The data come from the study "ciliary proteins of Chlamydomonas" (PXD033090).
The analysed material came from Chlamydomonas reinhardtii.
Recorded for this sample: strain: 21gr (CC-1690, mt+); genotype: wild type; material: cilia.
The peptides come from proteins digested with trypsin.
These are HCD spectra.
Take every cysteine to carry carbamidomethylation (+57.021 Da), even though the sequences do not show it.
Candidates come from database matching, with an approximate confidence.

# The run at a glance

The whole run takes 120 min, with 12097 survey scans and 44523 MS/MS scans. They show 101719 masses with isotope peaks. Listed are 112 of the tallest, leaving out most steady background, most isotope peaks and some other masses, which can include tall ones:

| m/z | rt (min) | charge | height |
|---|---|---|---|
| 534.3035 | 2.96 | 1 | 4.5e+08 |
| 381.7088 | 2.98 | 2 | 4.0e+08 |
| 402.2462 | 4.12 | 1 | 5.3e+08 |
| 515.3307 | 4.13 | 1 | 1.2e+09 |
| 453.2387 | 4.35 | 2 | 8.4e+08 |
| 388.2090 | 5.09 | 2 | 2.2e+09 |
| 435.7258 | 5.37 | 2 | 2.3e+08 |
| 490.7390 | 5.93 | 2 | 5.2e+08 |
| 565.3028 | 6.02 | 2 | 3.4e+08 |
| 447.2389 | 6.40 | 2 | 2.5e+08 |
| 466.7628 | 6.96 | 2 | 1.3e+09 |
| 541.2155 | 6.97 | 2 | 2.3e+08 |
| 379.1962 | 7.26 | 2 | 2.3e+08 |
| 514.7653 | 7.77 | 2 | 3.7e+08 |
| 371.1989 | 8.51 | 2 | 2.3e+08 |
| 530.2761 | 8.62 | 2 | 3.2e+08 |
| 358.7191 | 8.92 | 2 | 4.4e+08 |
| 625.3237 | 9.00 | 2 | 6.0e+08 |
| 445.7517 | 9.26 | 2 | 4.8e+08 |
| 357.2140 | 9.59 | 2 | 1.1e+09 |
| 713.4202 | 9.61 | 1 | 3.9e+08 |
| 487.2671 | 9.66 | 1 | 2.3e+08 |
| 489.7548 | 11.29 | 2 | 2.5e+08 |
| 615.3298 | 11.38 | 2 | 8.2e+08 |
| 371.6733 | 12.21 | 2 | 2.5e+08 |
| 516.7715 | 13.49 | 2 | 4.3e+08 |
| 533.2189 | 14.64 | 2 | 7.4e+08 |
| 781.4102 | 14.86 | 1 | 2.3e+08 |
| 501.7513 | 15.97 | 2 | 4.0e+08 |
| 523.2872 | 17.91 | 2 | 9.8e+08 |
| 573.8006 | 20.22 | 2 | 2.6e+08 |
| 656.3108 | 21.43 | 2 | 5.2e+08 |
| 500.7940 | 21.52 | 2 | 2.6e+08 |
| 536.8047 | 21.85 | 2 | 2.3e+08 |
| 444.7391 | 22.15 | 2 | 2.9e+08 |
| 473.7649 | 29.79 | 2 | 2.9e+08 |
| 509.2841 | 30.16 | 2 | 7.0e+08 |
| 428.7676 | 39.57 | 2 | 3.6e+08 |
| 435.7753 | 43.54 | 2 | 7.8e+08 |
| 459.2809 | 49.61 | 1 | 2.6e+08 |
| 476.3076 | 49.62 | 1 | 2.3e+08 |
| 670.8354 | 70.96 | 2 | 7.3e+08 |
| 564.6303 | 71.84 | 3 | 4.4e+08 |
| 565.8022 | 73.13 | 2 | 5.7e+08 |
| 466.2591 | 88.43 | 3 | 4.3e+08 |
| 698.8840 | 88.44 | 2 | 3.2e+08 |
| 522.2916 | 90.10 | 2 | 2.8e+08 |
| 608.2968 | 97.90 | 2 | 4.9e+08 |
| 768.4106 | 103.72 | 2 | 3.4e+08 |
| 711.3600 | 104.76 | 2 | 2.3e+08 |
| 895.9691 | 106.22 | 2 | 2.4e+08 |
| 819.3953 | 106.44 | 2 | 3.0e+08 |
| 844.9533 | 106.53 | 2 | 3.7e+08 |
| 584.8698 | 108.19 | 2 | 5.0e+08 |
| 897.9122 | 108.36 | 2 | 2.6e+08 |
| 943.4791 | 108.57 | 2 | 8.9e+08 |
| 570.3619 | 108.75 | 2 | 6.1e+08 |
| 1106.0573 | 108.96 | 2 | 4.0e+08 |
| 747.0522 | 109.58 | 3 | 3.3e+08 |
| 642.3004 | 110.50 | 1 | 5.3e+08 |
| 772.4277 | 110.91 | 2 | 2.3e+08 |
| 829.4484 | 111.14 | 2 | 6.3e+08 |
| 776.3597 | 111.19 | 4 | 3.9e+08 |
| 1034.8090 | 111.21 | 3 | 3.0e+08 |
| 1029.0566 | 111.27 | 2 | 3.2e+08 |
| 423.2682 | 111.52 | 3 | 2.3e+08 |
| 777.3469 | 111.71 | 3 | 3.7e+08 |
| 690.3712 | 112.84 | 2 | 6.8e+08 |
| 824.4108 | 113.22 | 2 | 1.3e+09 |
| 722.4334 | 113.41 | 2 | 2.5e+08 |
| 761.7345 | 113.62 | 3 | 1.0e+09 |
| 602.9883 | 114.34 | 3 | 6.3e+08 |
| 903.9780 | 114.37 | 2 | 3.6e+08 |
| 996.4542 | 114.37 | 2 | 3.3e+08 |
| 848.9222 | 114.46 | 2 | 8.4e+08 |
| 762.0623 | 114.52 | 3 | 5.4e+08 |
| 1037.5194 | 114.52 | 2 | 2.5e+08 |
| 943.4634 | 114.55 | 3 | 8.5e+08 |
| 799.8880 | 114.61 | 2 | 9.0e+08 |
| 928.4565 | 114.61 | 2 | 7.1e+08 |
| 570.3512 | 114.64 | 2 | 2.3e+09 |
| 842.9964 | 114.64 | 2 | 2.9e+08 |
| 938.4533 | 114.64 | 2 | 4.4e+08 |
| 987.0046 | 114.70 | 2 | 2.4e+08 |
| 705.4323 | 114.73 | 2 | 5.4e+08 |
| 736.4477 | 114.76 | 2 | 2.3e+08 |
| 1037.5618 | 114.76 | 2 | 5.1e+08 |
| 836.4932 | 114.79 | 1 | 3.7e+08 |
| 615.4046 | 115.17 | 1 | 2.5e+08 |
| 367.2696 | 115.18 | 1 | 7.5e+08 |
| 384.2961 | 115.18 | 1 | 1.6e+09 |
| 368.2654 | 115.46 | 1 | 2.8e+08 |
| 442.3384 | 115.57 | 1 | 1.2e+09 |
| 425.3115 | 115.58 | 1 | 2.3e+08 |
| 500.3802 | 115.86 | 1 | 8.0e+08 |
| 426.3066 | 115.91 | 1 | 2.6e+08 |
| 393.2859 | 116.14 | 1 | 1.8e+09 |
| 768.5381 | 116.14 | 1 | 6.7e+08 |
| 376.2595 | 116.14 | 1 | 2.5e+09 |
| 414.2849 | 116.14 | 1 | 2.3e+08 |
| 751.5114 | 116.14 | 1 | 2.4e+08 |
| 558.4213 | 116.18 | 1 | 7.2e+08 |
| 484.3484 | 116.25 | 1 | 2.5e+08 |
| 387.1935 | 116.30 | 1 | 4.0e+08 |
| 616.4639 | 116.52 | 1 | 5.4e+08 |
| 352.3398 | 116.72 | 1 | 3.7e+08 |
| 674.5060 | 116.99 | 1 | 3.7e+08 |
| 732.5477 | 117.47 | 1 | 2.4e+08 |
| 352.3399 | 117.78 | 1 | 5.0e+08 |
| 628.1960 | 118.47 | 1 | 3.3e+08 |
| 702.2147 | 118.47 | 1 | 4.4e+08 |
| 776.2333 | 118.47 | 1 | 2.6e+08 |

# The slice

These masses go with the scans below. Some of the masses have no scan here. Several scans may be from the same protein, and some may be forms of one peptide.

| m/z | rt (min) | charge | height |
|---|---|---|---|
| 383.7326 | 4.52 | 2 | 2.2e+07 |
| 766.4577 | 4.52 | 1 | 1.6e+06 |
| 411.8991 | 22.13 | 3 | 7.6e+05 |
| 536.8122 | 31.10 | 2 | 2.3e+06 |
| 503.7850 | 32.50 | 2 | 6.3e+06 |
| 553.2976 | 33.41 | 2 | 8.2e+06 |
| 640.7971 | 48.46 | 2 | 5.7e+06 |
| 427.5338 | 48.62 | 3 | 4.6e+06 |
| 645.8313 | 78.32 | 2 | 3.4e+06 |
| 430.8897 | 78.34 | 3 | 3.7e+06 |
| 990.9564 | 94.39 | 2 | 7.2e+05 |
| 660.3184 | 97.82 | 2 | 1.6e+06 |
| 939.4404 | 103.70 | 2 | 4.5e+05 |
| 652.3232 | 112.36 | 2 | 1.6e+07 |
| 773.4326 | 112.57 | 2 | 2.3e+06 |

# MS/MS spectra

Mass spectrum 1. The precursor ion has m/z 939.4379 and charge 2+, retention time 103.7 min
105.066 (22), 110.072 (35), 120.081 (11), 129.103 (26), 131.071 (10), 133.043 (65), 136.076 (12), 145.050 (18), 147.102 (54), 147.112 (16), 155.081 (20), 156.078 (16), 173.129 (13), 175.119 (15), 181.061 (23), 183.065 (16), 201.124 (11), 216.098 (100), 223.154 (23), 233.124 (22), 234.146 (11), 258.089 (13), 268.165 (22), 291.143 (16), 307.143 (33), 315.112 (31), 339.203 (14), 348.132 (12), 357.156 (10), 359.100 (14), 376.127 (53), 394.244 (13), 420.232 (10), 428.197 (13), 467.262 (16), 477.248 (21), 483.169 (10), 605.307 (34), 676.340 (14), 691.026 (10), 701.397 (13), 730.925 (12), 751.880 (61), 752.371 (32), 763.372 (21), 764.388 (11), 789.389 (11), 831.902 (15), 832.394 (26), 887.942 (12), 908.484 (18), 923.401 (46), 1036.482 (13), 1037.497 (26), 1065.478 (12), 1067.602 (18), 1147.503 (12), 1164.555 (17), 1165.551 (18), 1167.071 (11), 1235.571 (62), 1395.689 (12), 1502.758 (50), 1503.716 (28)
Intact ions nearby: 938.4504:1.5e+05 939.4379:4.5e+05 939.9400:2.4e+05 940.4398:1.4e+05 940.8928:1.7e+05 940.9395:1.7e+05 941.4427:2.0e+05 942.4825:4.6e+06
Assignment: SQCPGLAQLCSAGAGLCK
Conf.: 0.99
Other contenders: none
Peak annotations:
216.098 b2
133.043 imm(C(cam))
1235.571 y12
751.880 y15 2+
376.127 b3
1502.758 y15
923.401 y9
605.307 y6
307.143 y2
315.112 internal CPG
129.103 y1-H2O
268.165 internal PGL
763.372 y8
477.248 y4
155.081 internal PG
1165.551 y11 iso1
1164.555 y11
467.262 internal PGLAQ
147.112 y1
831.902 y16 2+
339.203 internal PGLA
676.340 y7
359.100 b3-NH3
1036.482 y10
258.089 internal CP
428.197 internal CPGL
1147.503 y11-NH3
348.132 a3
420.232 y3

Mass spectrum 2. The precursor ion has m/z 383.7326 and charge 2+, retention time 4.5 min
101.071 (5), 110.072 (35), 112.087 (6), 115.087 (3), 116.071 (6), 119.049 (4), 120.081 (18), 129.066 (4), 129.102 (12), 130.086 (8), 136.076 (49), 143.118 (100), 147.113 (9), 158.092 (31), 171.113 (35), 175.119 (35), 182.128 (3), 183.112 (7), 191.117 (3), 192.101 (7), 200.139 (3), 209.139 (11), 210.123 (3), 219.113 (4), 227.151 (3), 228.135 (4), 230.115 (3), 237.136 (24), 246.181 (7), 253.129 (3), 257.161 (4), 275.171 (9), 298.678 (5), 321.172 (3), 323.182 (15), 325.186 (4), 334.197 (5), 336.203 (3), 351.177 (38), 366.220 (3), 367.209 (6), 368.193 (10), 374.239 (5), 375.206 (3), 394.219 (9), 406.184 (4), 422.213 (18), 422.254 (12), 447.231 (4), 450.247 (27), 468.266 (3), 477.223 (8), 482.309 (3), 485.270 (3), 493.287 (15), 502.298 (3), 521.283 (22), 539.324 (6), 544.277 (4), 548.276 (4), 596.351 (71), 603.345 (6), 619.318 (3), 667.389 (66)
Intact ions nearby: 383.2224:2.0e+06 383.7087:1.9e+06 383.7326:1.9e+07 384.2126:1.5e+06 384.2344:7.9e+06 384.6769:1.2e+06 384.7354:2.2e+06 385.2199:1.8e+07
Assignment: VAGGVHVK
Conf.: 0.99
Other contenders: none
Peak annotations:
143.118 a2
596.351 y6
667.389 y7
351.177 internal GGVH
171.113 b2
110.072 imm(H)
237.136 internal VH
521.283 b6
493.287 a6
129.102 y1-H2O
209.139 internal VH-CO
147.113 y1
130.086 y1-NH3
246.181 y2
298.678 y6 2+
101.071 internal AG-CO
334.197 y7 2+
129.066 internal AG
228.135 b3
482.309 y4
336.203 internal VHV
210.123 b3-H2O
200.139 a3

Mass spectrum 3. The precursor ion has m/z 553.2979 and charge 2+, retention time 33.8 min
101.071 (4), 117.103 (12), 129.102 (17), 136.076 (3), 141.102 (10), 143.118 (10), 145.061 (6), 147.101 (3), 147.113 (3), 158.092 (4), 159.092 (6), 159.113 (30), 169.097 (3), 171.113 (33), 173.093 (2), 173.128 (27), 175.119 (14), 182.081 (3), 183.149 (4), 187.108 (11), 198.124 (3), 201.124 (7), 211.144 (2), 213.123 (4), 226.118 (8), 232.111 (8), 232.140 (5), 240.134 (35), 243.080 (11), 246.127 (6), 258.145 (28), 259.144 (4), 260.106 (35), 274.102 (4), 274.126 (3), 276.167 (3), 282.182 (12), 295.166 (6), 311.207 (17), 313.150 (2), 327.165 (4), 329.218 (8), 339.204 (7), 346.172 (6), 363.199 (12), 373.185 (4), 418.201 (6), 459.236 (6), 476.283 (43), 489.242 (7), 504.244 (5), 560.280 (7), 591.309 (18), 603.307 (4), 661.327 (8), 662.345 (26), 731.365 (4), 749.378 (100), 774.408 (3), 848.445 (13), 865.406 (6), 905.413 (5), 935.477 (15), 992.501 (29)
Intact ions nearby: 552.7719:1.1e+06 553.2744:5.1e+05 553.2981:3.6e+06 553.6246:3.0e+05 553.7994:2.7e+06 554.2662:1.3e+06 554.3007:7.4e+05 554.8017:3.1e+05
Assignment: LGSVSADISTR
Conf.: 0.99
Other contenders: none
Peak annotations:
749.378 y7
476.283 y4
240.134 b3-H2O
171.113 b2
159.113 internal SV-CO
992.501 y10
258.145 b3
173.128 internal IS-CO
662.345 y6
591.309 y5
935.477 y9
175.119 y1
848.445 y8
363.199 y3
187.108 internal SV
143.118 a2
339.204 b4-H2O
201.124 internal IS
459.236 y9-H2O 2+
346.172 y3-NH3
145.061 internal GS
158.092 y1-NH3
731.365 y7-H2O
274.102 internal SAD
276.167 y2
169.097 internal SV-H2O
Likely also present: NKDTNTPLLTAAGEGR/3 at m/z 553.29, with y2 232.140, y4 418.201, y5 489.242, y6 560.280, y7 661.327, y8 774.408

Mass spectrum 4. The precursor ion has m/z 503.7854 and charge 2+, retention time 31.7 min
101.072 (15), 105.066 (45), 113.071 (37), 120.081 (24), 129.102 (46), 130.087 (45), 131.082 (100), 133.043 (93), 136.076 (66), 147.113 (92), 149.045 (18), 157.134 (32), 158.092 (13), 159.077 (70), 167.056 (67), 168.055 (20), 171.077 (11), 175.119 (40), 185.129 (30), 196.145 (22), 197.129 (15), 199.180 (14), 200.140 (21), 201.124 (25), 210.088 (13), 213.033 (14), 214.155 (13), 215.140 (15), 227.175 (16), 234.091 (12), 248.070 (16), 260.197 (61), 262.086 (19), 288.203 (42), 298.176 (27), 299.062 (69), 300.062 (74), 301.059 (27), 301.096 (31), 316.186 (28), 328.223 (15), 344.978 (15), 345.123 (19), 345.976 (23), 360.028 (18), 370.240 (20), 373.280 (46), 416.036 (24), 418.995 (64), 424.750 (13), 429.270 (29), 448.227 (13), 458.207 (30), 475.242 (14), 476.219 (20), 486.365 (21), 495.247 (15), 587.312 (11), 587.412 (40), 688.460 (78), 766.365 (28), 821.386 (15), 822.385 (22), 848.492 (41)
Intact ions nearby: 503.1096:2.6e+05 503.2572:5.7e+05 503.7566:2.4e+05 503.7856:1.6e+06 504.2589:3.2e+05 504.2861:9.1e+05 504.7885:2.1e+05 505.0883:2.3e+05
Assignment: ASCTTIIIK
Conf.: 0.99
Other contenders: none
Peak annotations:
131.082 a2
133.043 imm(C(cam))
147.113 y1
688.460 y6
159.077 b2
260.197 y2
373.280 y3
129.102 y1-H2O
130.087 y1-NH3
848.492 y7
587.412 y5
301.096 b3-H2O
429.270 internal TTII
316.186 internal TTI
298.176 internal TTI-H2O
486.365 y4
476.219 internal CTTI
328.223 internal TII
424.750 y7 2+

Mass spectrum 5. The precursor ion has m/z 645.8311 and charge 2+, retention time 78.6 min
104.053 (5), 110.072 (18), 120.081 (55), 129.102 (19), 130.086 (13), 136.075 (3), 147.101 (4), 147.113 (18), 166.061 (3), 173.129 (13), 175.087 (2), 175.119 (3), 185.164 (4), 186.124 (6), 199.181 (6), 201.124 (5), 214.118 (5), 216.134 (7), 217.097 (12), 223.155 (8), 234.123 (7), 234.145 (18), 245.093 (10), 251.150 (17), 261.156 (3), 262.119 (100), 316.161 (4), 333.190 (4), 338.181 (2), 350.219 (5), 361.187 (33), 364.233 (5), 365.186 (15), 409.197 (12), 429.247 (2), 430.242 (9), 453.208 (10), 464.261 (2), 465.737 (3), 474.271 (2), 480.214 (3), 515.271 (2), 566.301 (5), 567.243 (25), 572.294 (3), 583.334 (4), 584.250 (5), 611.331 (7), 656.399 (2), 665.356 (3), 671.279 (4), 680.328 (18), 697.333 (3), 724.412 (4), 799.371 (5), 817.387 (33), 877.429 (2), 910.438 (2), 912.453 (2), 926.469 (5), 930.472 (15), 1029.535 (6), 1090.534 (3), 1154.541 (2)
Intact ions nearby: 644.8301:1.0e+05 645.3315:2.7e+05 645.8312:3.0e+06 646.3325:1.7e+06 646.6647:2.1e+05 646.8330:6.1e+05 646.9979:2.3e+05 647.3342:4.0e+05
Assignment: FNVIHISDMSK
Conf.: 0.99
Other contenders: none
Peak annotations:
262.119 b2
120.081 imm(F)
361.187 b3
817.387 y7
567.243 y5
129.102 y1-H2O
110.072 imm(H)
234.145 y2
680.328 y6
147.113 y1
251.150 internal IH
930.472 y8
365.186 y3
130.086 y1-NH3
173.129 internal IS-CO
409.197 y7 2+
453.208 internal HISD
245.093 b2-NH3
223.155 internal IH-CO
611.331 b5
216.134 y2-H2O
234.123 a2
186.124 internal NV-CO
1029.535 y9
214.118 internal NV
926.469 b8
350.219 internal VIH
201.124 internal IS
104.053 imm(M)
799.371 y7-H2O
364.233 internal IHI
724.412 b6
583.334 a5
333.190 a3
465.737 y8 2+
572.294 y10 2+
480.214 y4
338.181 internal HIS
474.271 b4
464.261 internal NVIH
515.271 y9 2+
912.453 y8-H2O

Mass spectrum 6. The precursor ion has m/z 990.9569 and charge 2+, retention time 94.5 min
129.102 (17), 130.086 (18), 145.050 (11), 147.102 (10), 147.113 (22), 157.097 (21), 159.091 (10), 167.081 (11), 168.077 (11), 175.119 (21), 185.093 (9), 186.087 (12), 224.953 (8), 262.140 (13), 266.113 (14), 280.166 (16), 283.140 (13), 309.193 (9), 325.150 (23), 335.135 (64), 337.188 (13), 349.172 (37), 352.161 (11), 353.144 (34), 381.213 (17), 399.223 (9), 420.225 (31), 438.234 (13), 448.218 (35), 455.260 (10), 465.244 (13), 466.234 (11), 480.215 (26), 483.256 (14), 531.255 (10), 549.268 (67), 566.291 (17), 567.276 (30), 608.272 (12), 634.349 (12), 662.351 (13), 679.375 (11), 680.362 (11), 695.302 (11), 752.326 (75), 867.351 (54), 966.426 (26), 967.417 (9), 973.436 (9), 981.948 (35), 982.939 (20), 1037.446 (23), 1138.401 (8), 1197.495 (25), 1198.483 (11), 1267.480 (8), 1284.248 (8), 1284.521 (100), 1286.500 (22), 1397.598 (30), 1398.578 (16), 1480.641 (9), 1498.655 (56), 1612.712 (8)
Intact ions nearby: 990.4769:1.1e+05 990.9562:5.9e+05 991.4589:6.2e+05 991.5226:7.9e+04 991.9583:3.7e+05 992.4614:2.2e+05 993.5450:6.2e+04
Assignment: QGPSLTISCAVDGSQMSDK
Conf.: 0.99
Other contenders: none
Peak annotations:
1284.521 y12
752.326 y7
1498.655 y14
867.351 y8
349.172 y3
981.948 parent-H2O 2+
353.144 b4-NH3
567.276 b6-NH3
1397.598 y13
480.215 y4
966.426 y9
1197.495 y11
147.113 y1
157.097 internal PS-CO
130.086 y1-NH3
129.102 y1-H2O
566.291 b6-H2O
483.256 b5
266.113 b3-NH3
283.140 b3
262.140 y2
465.244 b5-H2O
186.087 b2
608.272 y5
466.234 b5-NH3
680.362 b7-NH3
167.081 internal PS-H2O
695.302 y6
168.077 b2-H2O
352.161 b4-H2O
679.375 b7-H2O
455.260 a5
399.223 internal PSLT
185.093 internal PS
1480.641 y14-H2O

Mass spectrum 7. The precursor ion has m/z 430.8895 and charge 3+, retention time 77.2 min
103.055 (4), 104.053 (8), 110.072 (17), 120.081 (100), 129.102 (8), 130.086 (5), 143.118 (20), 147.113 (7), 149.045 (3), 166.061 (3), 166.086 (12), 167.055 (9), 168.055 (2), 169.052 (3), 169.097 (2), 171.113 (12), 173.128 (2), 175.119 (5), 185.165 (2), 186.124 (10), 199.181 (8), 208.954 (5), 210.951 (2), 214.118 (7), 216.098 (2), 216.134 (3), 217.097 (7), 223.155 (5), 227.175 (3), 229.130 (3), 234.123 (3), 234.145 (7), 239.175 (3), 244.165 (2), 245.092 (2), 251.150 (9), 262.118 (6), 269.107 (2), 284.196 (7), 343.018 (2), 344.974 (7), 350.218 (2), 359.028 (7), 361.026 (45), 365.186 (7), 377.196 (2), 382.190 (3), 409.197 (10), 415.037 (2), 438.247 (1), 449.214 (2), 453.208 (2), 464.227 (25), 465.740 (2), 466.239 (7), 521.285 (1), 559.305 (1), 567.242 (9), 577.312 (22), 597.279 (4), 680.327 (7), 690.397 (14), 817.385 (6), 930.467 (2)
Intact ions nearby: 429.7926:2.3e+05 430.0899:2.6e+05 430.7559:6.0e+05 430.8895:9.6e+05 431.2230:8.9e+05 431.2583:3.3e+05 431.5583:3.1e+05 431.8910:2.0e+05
Same neutral mass as scan 5, at another charge. Recurring here: scan 5's y2, y3, y5, y6, y7, y7 2+, y8 and y8 2+.
Assignment: FNVIHISDMSK
Conf.: 0.99
Other contenders: none
Peak annotations:
120.081 imm(F)
110.072 imm(H)
409.197 y7 2+
567.242 y5
129.102 y1-H2O
104.053 imm(M)
680.327 y6
234.145 y2
147.113 y1
365.186 y3
817.385 y7
262.118 b2
130.086 y1-NH3
234.123 a2
216.134 y2-H2O
465.740 y8 2+
453.208 internal HISD
245.092 b2-NH3
930.467 y8
350.218 internal VIH

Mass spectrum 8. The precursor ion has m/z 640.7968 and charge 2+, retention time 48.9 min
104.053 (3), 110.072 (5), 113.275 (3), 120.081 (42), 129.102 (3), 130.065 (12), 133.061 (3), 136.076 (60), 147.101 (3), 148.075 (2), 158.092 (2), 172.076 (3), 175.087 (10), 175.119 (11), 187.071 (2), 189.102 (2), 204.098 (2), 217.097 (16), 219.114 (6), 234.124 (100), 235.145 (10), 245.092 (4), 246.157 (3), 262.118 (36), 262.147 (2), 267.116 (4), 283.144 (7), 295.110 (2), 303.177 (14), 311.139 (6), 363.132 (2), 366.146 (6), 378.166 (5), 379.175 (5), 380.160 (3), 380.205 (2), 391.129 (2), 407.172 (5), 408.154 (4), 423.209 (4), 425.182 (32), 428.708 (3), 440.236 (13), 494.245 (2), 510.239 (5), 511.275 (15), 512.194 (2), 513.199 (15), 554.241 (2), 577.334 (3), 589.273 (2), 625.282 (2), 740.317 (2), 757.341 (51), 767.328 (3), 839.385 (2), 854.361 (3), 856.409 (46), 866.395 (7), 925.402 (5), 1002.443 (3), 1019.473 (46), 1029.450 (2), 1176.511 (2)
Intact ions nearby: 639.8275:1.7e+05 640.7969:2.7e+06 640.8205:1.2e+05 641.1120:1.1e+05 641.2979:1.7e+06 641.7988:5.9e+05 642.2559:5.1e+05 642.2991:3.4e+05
Assignment: NFYVDMAHGAR
Conf.: 0.99
Other contenders: none
Peak annotations:
234.124 a2
136.076 imm(Y)
757.341 y7
1019.473 y9
856.409 y8
120.081 imm(F)
262.118 b2
425.182 b3
511.275 y5
303.177 y3
440.236 y4
175.119 y1
283.144 internal FY-CO
311.139 internal FY
407.172 b3-H2O
510.239 y9 2+
110.072 imm(H)
379.175 y7 2+
378.166 internal YVD
408.154 b3-NH3
423.209 y4-NH3
245.092 b2-NH3
1002.443 y9-NH3
104.053 imm(M)
428.708 y8 2+
246.157 y2
740.317 y7-NH3
839.385 y8-NH3
158.092 y1-NH3
625.282 y6-NH3
494.245 y5-NH3

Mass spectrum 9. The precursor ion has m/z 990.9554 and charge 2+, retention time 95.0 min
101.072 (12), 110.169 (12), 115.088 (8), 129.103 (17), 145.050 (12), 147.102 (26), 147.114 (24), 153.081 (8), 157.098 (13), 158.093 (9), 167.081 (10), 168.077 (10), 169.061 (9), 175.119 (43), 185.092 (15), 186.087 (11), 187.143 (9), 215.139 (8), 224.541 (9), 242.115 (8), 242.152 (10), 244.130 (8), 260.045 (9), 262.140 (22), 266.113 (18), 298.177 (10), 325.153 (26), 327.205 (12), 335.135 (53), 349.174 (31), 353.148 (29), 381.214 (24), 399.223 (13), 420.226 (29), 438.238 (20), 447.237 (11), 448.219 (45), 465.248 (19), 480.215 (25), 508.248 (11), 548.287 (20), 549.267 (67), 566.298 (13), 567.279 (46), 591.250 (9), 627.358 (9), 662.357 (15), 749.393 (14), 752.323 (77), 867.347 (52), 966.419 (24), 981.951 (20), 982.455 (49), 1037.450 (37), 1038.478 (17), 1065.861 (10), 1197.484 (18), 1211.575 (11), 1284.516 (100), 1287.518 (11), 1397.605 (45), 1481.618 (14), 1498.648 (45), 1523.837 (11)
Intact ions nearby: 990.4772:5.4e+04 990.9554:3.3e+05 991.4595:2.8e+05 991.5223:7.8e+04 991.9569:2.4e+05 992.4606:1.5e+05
The same precursor as scan 6. The peaks in common include scan 6's y4, y7, y8, y9, y11, y12, y13 and y14.
Assignment: QGPSLTISCAVDGSQMSDK
Conf.: 0.99
Other contenders: none
Peak annotations:
1284.516 y12
752.323 y7
867.347 y8
567.279 b6-NH3
1498.648 y14
1397.605 y13
1037.450 y10
349.174 y3
353.148 b4-NH3
480.215 y4
147.114 y1
966.419 y9
262.140 y2
981.951 parent-H2O 2+
465.248 b5-H2O
266.113 b3-NH3
1197.484 y11
129.103 y1-H2O
185.092 internal PS
1481.618 y14-NH3
157.098 internal PS-CO
566.298 b6-H2O
399.223 internal PSLT
101.072 a1
186.087 b2
1211.575 b12-H2O
298.177 internal PSL
167.081 internal PS-H2O
168.077 b2-H2O
187.143 internal LT-CO
158.093 a2
169.061 b2-NH3
591.250 y5-NH3
244.130 y2-H2O
215.139 internal LT
242.115 internal GPS

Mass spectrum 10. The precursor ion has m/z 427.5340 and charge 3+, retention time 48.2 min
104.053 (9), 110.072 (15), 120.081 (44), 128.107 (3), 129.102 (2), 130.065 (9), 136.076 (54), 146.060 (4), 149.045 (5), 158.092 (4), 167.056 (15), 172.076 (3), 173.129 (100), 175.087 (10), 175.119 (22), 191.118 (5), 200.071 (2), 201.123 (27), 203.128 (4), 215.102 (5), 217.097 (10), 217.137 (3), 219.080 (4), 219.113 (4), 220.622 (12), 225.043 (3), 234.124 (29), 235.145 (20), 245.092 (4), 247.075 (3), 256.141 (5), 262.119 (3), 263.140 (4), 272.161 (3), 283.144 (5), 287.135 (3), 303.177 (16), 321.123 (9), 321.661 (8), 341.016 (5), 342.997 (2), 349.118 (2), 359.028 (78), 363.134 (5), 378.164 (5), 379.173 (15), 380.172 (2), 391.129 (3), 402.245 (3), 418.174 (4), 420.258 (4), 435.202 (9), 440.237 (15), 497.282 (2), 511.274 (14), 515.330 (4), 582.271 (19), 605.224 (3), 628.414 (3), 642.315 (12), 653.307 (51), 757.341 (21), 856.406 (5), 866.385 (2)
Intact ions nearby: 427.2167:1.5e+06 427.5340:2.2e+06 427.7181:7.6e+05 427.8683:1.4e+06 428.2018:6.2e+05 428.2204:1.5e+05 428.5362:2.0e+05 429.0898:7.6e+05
The same neutral mass as scan 8, at another charge. Shared peaks include scan 8's b2, y1, y3, y4, y5, y7, y7 2+ and y8.
Assignment: NFYVDMAHGAR
Conf.: 0.99
Other contenders: none
Peak annotations:
136.076 imm(Y)
120.081 imm(F)
234.124 a2
175.119 y1
757.341 y7
303.177 y3
379.173 y7 2+
440.237 y4
110.072 imm(H)
511.274 y5
642.315 y6
220.622 y4 2+
104.053 imm(M)
321.661 y6 2+
256.141 y5 2+
856.406 y8
378.164 internal YVD
245.092 b2-NH3
158.092 y1-NH3
262.119 b2

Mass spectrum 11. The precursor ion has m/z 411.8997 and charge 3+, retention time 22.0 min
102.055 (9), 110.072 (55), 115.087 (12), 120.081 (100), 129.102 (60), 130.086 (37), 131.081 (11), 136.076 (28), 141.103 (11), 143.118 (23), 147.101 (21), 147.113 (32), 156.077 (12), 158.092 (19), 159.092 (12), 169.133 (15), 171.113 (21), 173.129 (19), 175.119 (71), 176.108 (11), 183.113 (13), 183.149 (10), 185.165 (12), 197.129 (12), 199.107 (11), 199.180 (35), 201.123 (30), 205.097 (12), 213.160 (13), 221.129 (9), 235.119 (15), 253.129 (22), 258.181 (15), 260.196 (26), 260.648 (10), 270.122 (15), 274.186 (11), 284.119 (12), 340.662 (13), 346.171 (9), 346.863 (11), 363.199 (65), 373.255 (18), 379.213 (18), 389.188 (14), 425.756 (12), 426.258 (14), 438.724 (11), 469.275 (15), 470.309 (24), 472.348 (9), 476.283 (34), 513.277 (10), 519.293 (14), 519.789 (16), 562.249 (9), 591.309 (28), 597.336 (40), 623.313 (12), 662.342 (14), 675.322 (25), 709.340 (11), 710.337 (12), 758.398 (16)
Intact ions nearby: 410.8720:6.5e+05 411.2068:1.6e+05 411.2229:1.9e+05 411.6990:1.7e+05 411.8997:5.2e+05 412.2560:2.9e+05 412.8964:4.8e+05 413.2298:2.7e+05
Relative to scan 3, this peptide measures about 128.10 Da heavier. The peaks in common include that scan's y1, y3, y4, y5 and y6.
Assignment: KLGSVSADISTR
Conf.: 0.90
Other contenders: none
Peak annotations:
175.119 y1
363.199 y3
476.283 y4
591.309 y5
158.092 y1-NH3
758.398 b8
662.342 y6
141.103 b3-H2O 2+
346.171 y3-NH3

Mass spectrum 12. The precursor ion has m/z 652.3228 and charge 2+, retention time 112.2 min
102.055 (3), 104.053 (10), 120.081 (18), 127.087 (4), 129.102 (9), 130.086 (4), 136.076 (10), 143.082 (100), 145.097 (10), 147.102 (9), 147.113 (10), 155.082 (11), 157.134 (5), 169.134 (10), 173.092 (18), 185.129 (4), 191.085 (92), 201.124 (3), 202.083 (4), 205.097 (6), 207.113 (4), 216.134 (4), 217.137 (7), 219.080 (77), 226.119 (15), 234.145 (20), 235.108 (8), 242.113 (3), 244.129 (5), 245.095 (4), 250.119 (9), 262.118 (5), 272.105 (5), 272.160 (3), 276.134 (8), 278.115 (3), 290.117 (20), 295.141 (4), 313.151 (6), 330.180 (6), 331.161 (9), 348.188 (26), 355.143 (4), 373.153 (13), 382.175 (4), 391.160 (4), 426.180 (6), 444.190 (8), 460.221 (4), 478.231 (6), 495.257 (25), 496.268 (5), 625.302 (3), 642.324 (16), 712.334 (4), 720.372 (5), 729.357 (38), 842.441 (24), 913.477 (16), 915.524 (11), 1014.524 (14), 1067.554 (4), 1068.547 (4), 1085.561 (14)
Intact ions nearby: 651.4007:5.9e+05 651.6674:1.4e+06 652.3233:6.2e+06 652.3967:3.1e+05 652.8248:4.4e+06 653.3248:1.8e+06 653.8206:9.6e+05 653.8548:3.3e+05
Assignment: SMATALSFFNSK
Conf.: 0.99
Other contenders: none
Peak annotations:
191.085 a2
219.080 b2
729.357 y6
348.188 y3
495.257 y4
842.441 y7
290.117 b3
234.145 y2
173.092 internal AT
120.081 imm(F)
913.477 y8
642.324 y5
226.119 internal ATA-H2O
1085.561 y10
1014.524 y9
373.153 b4-H2O
155.082 internal AT-H2O
104.053 imm(M)
147.113 y1
145.097 internal AT-CO
331.161 y3-NH3
129.102 y1-H2O
235.108 internal SF
444.190 b5-H2O
478.231 y4-NH3
330.180 y3-H2O
262.118 internal FN
157.134 internal AL-CO
244.129 internal ATA
272.105 b3-H2O
216.134 y2-H2O
185.129 internal AL
1067.554 y10-H2O
207.113 internal SF-CO
712.334 y6-NH3
382.175 internal SFF
130.086 y1-NH3
202.083 internal NS
201.124 internal LS
272.160 internal ALS
625.302 y5-NH3

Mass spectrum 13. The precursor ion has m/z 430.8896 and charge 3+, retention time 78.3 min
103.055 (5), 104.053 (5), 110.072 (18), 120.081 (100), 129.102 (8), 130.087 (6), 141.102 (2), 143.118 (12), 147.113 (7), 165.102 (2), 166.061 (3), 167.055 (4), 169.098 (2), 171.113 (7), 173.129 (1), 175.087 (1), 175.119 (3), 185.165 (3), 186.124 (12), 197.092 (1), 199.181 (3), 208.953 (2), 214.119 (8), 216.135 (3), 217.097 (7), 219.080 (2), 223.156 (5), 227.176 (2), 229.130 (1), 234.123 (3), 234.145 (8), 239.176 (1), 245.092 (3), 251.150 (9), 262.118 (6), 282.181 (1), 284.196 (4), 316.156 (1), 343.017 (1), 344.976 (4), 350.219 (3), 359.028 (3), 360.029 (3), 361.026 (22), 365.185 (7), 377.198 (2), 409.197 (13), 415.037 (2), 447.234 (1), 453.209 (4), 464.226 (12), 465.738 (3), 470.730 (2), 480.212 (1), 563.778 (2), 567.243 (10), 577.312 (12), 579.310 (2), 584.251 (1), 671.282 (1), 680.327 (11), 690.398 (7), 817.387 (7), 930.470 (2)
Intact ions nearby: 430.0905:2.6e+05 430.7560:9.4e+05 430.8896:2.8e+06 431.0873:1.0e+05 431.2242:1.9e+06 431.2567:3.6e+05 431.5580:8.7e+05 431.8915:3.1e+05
Same precursor as scan 7. The peaks in common include scan 7's y2, y3, y5, y6, y7, y7 2+, y8 and y8 2+.
Assignment: FNVIHISDMSK
Conf.: 0.99
Other contenders: none
Peak annotations:
120.081 imm(F)
110.072 imm(H)
409.197 y7 2+
186.124 internal NV-CO
680.327 y6
567.243 y5
251.150 internal IH
129.102 y1-H2O
234.145 y2
214.119 internal NV
147.113 y1
365.185 y3
817.387 y7
130.087 y1-NH3
262.118 b2
223.156 internal IH-CO
104.053 imm(M)
453.209 internal HISD
234.123 a2
216.135 y2-H2O
350.219 internal VIH
245.092 b2-NH3
465.738 y8 2+
930.470 y8
219.080 internal MS
480.212 y4

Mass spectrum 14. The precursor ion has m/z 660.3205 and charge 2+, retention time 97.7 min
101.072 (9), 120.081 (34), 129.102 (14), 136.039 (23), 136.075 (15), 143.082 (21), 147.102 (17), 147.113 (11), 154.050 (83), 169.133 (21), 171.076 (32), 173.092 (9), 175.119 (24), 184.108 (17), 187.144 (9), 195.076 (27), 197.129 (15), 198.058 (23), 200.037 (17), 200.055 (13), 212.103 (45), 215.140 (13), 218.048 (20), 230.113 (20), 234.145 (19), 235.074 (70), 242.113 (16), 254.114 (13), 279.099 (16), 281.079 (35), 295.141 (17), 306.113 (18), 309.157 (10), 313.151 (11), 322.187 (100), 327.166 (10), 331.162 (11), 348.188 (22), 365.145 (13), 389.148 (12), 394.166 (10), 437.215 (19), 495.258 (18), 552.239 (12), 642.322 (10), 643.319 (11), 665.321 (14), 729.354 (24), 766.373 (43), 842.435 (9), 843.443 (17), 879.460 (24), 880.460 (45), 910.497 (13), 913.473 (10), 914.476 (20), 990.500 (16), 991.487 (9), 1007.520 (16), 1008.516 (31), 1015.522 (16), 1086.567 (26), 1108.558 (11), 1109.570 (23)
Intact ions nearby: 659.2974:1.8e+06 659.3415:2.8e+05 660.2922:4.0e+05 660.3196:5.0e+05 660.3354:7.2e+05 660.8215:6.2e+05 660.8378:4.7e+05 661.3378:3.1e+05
Against scan 12, this peptide measures about 16.00 Da heavier. Recurring here: scan 12's y1, y2, y3, y4, y5, y6, y7 and y8. Moved by the same mass: scan 12's b2 to 235.074, b3 to 306.113.
Assignment: SM(+15.99)ATALSFFNSK
Conf.: 0.99
Other contenders: none
Peak annotations:
235.074 b2
120.081 imm(F)
171.076 b2-CH4SO
729.354 y6
348.188 y3
234.145 y2
495.258 y4
306.113 b3
242.113 b3-CH4SO
129.102 y1-H2O
389.148 b4-H2O
331.162 y3-NH3
147.113 y1
642.322 y5
913.473 y8
842.435 y7
Likely also present: NPTQITLDDFR/2 at m/z 660.34, with y1 175.119, b2 212.103, b3 313.151, y2 322.187, y3 437.215, y4 552.239, y5 665.321, y6 766.373, y7 879.460, y8 1007.520, y9 1108.558

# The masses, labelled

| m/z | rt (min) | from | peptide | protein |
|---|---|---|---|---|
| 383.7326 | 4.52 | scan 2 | VAGGVHVK | UspA domain-containing protein (A0A2K3DZW6) |
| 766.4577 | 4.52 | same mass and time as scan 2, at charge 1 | VAGGVHVK | UspA domain-containing protein (A0A2K3DZW6) |
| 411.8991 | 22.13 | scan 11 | KLGSVSADISTR | UspA domain-containing protein (A0A2K3DZW6) |
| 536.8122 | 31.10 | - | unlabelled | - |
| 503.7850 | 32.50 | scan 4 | ASCTTIIIK | UspA domain-containing protein (A0A2K3DZW6) |
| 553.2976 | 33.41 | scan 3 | LGSVSADISTR | UspA domain-containing protein (A0A2K3DZW6) |
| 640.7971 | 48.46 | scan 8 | NFYVDMAHGAR | UspA domain-containing protein (A0A2K3DZW6) |
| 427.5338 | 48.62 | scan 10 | NFYVDMAHGAR | UspA domain-containing protein (A0A2K3DZW6) |
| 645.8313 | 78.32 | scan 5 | FNVIHISDMSK | UspA domain-containing protein (A0A2K3DZW6) |
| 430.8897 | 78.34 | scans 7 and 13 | FNVIHISDMSK | UspA domain-containing protein (A0A2K3DZW6) |
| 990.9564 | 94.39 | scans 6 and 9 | QGPSLTISCAVDGSQMSDK | UspA domain-containing protein (A0A2K3DZW6) |
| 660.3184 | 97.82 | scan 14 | SM(+15.99)ATALSFFNSK | UspA domain-containing protein (A0A2K3DZW6) |
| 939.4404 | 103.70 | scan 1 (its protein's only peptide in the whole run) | SQCPGLAQLCSAGAGLCK | Pherophorin domain-containing protein (A8J790) (rests on one peptide) |
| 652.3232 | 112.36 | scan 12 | SMATALSFFNSK | UspA domain-containing protein (A0A2K3DZW6) |
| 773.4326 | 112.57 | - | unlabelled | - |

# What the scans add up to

- Scans 2, 3, 4, 5, 6, 7, 8, 9, 10, 11, 12, 13 and 14: 8 peptides of UspA domain-containing protein (CHLRE_03g211521v5, A0A2K3DZW6). These scans cover residues 40-70, 75-85, 99-109, 266-273 and 287-307 of its 335 residues.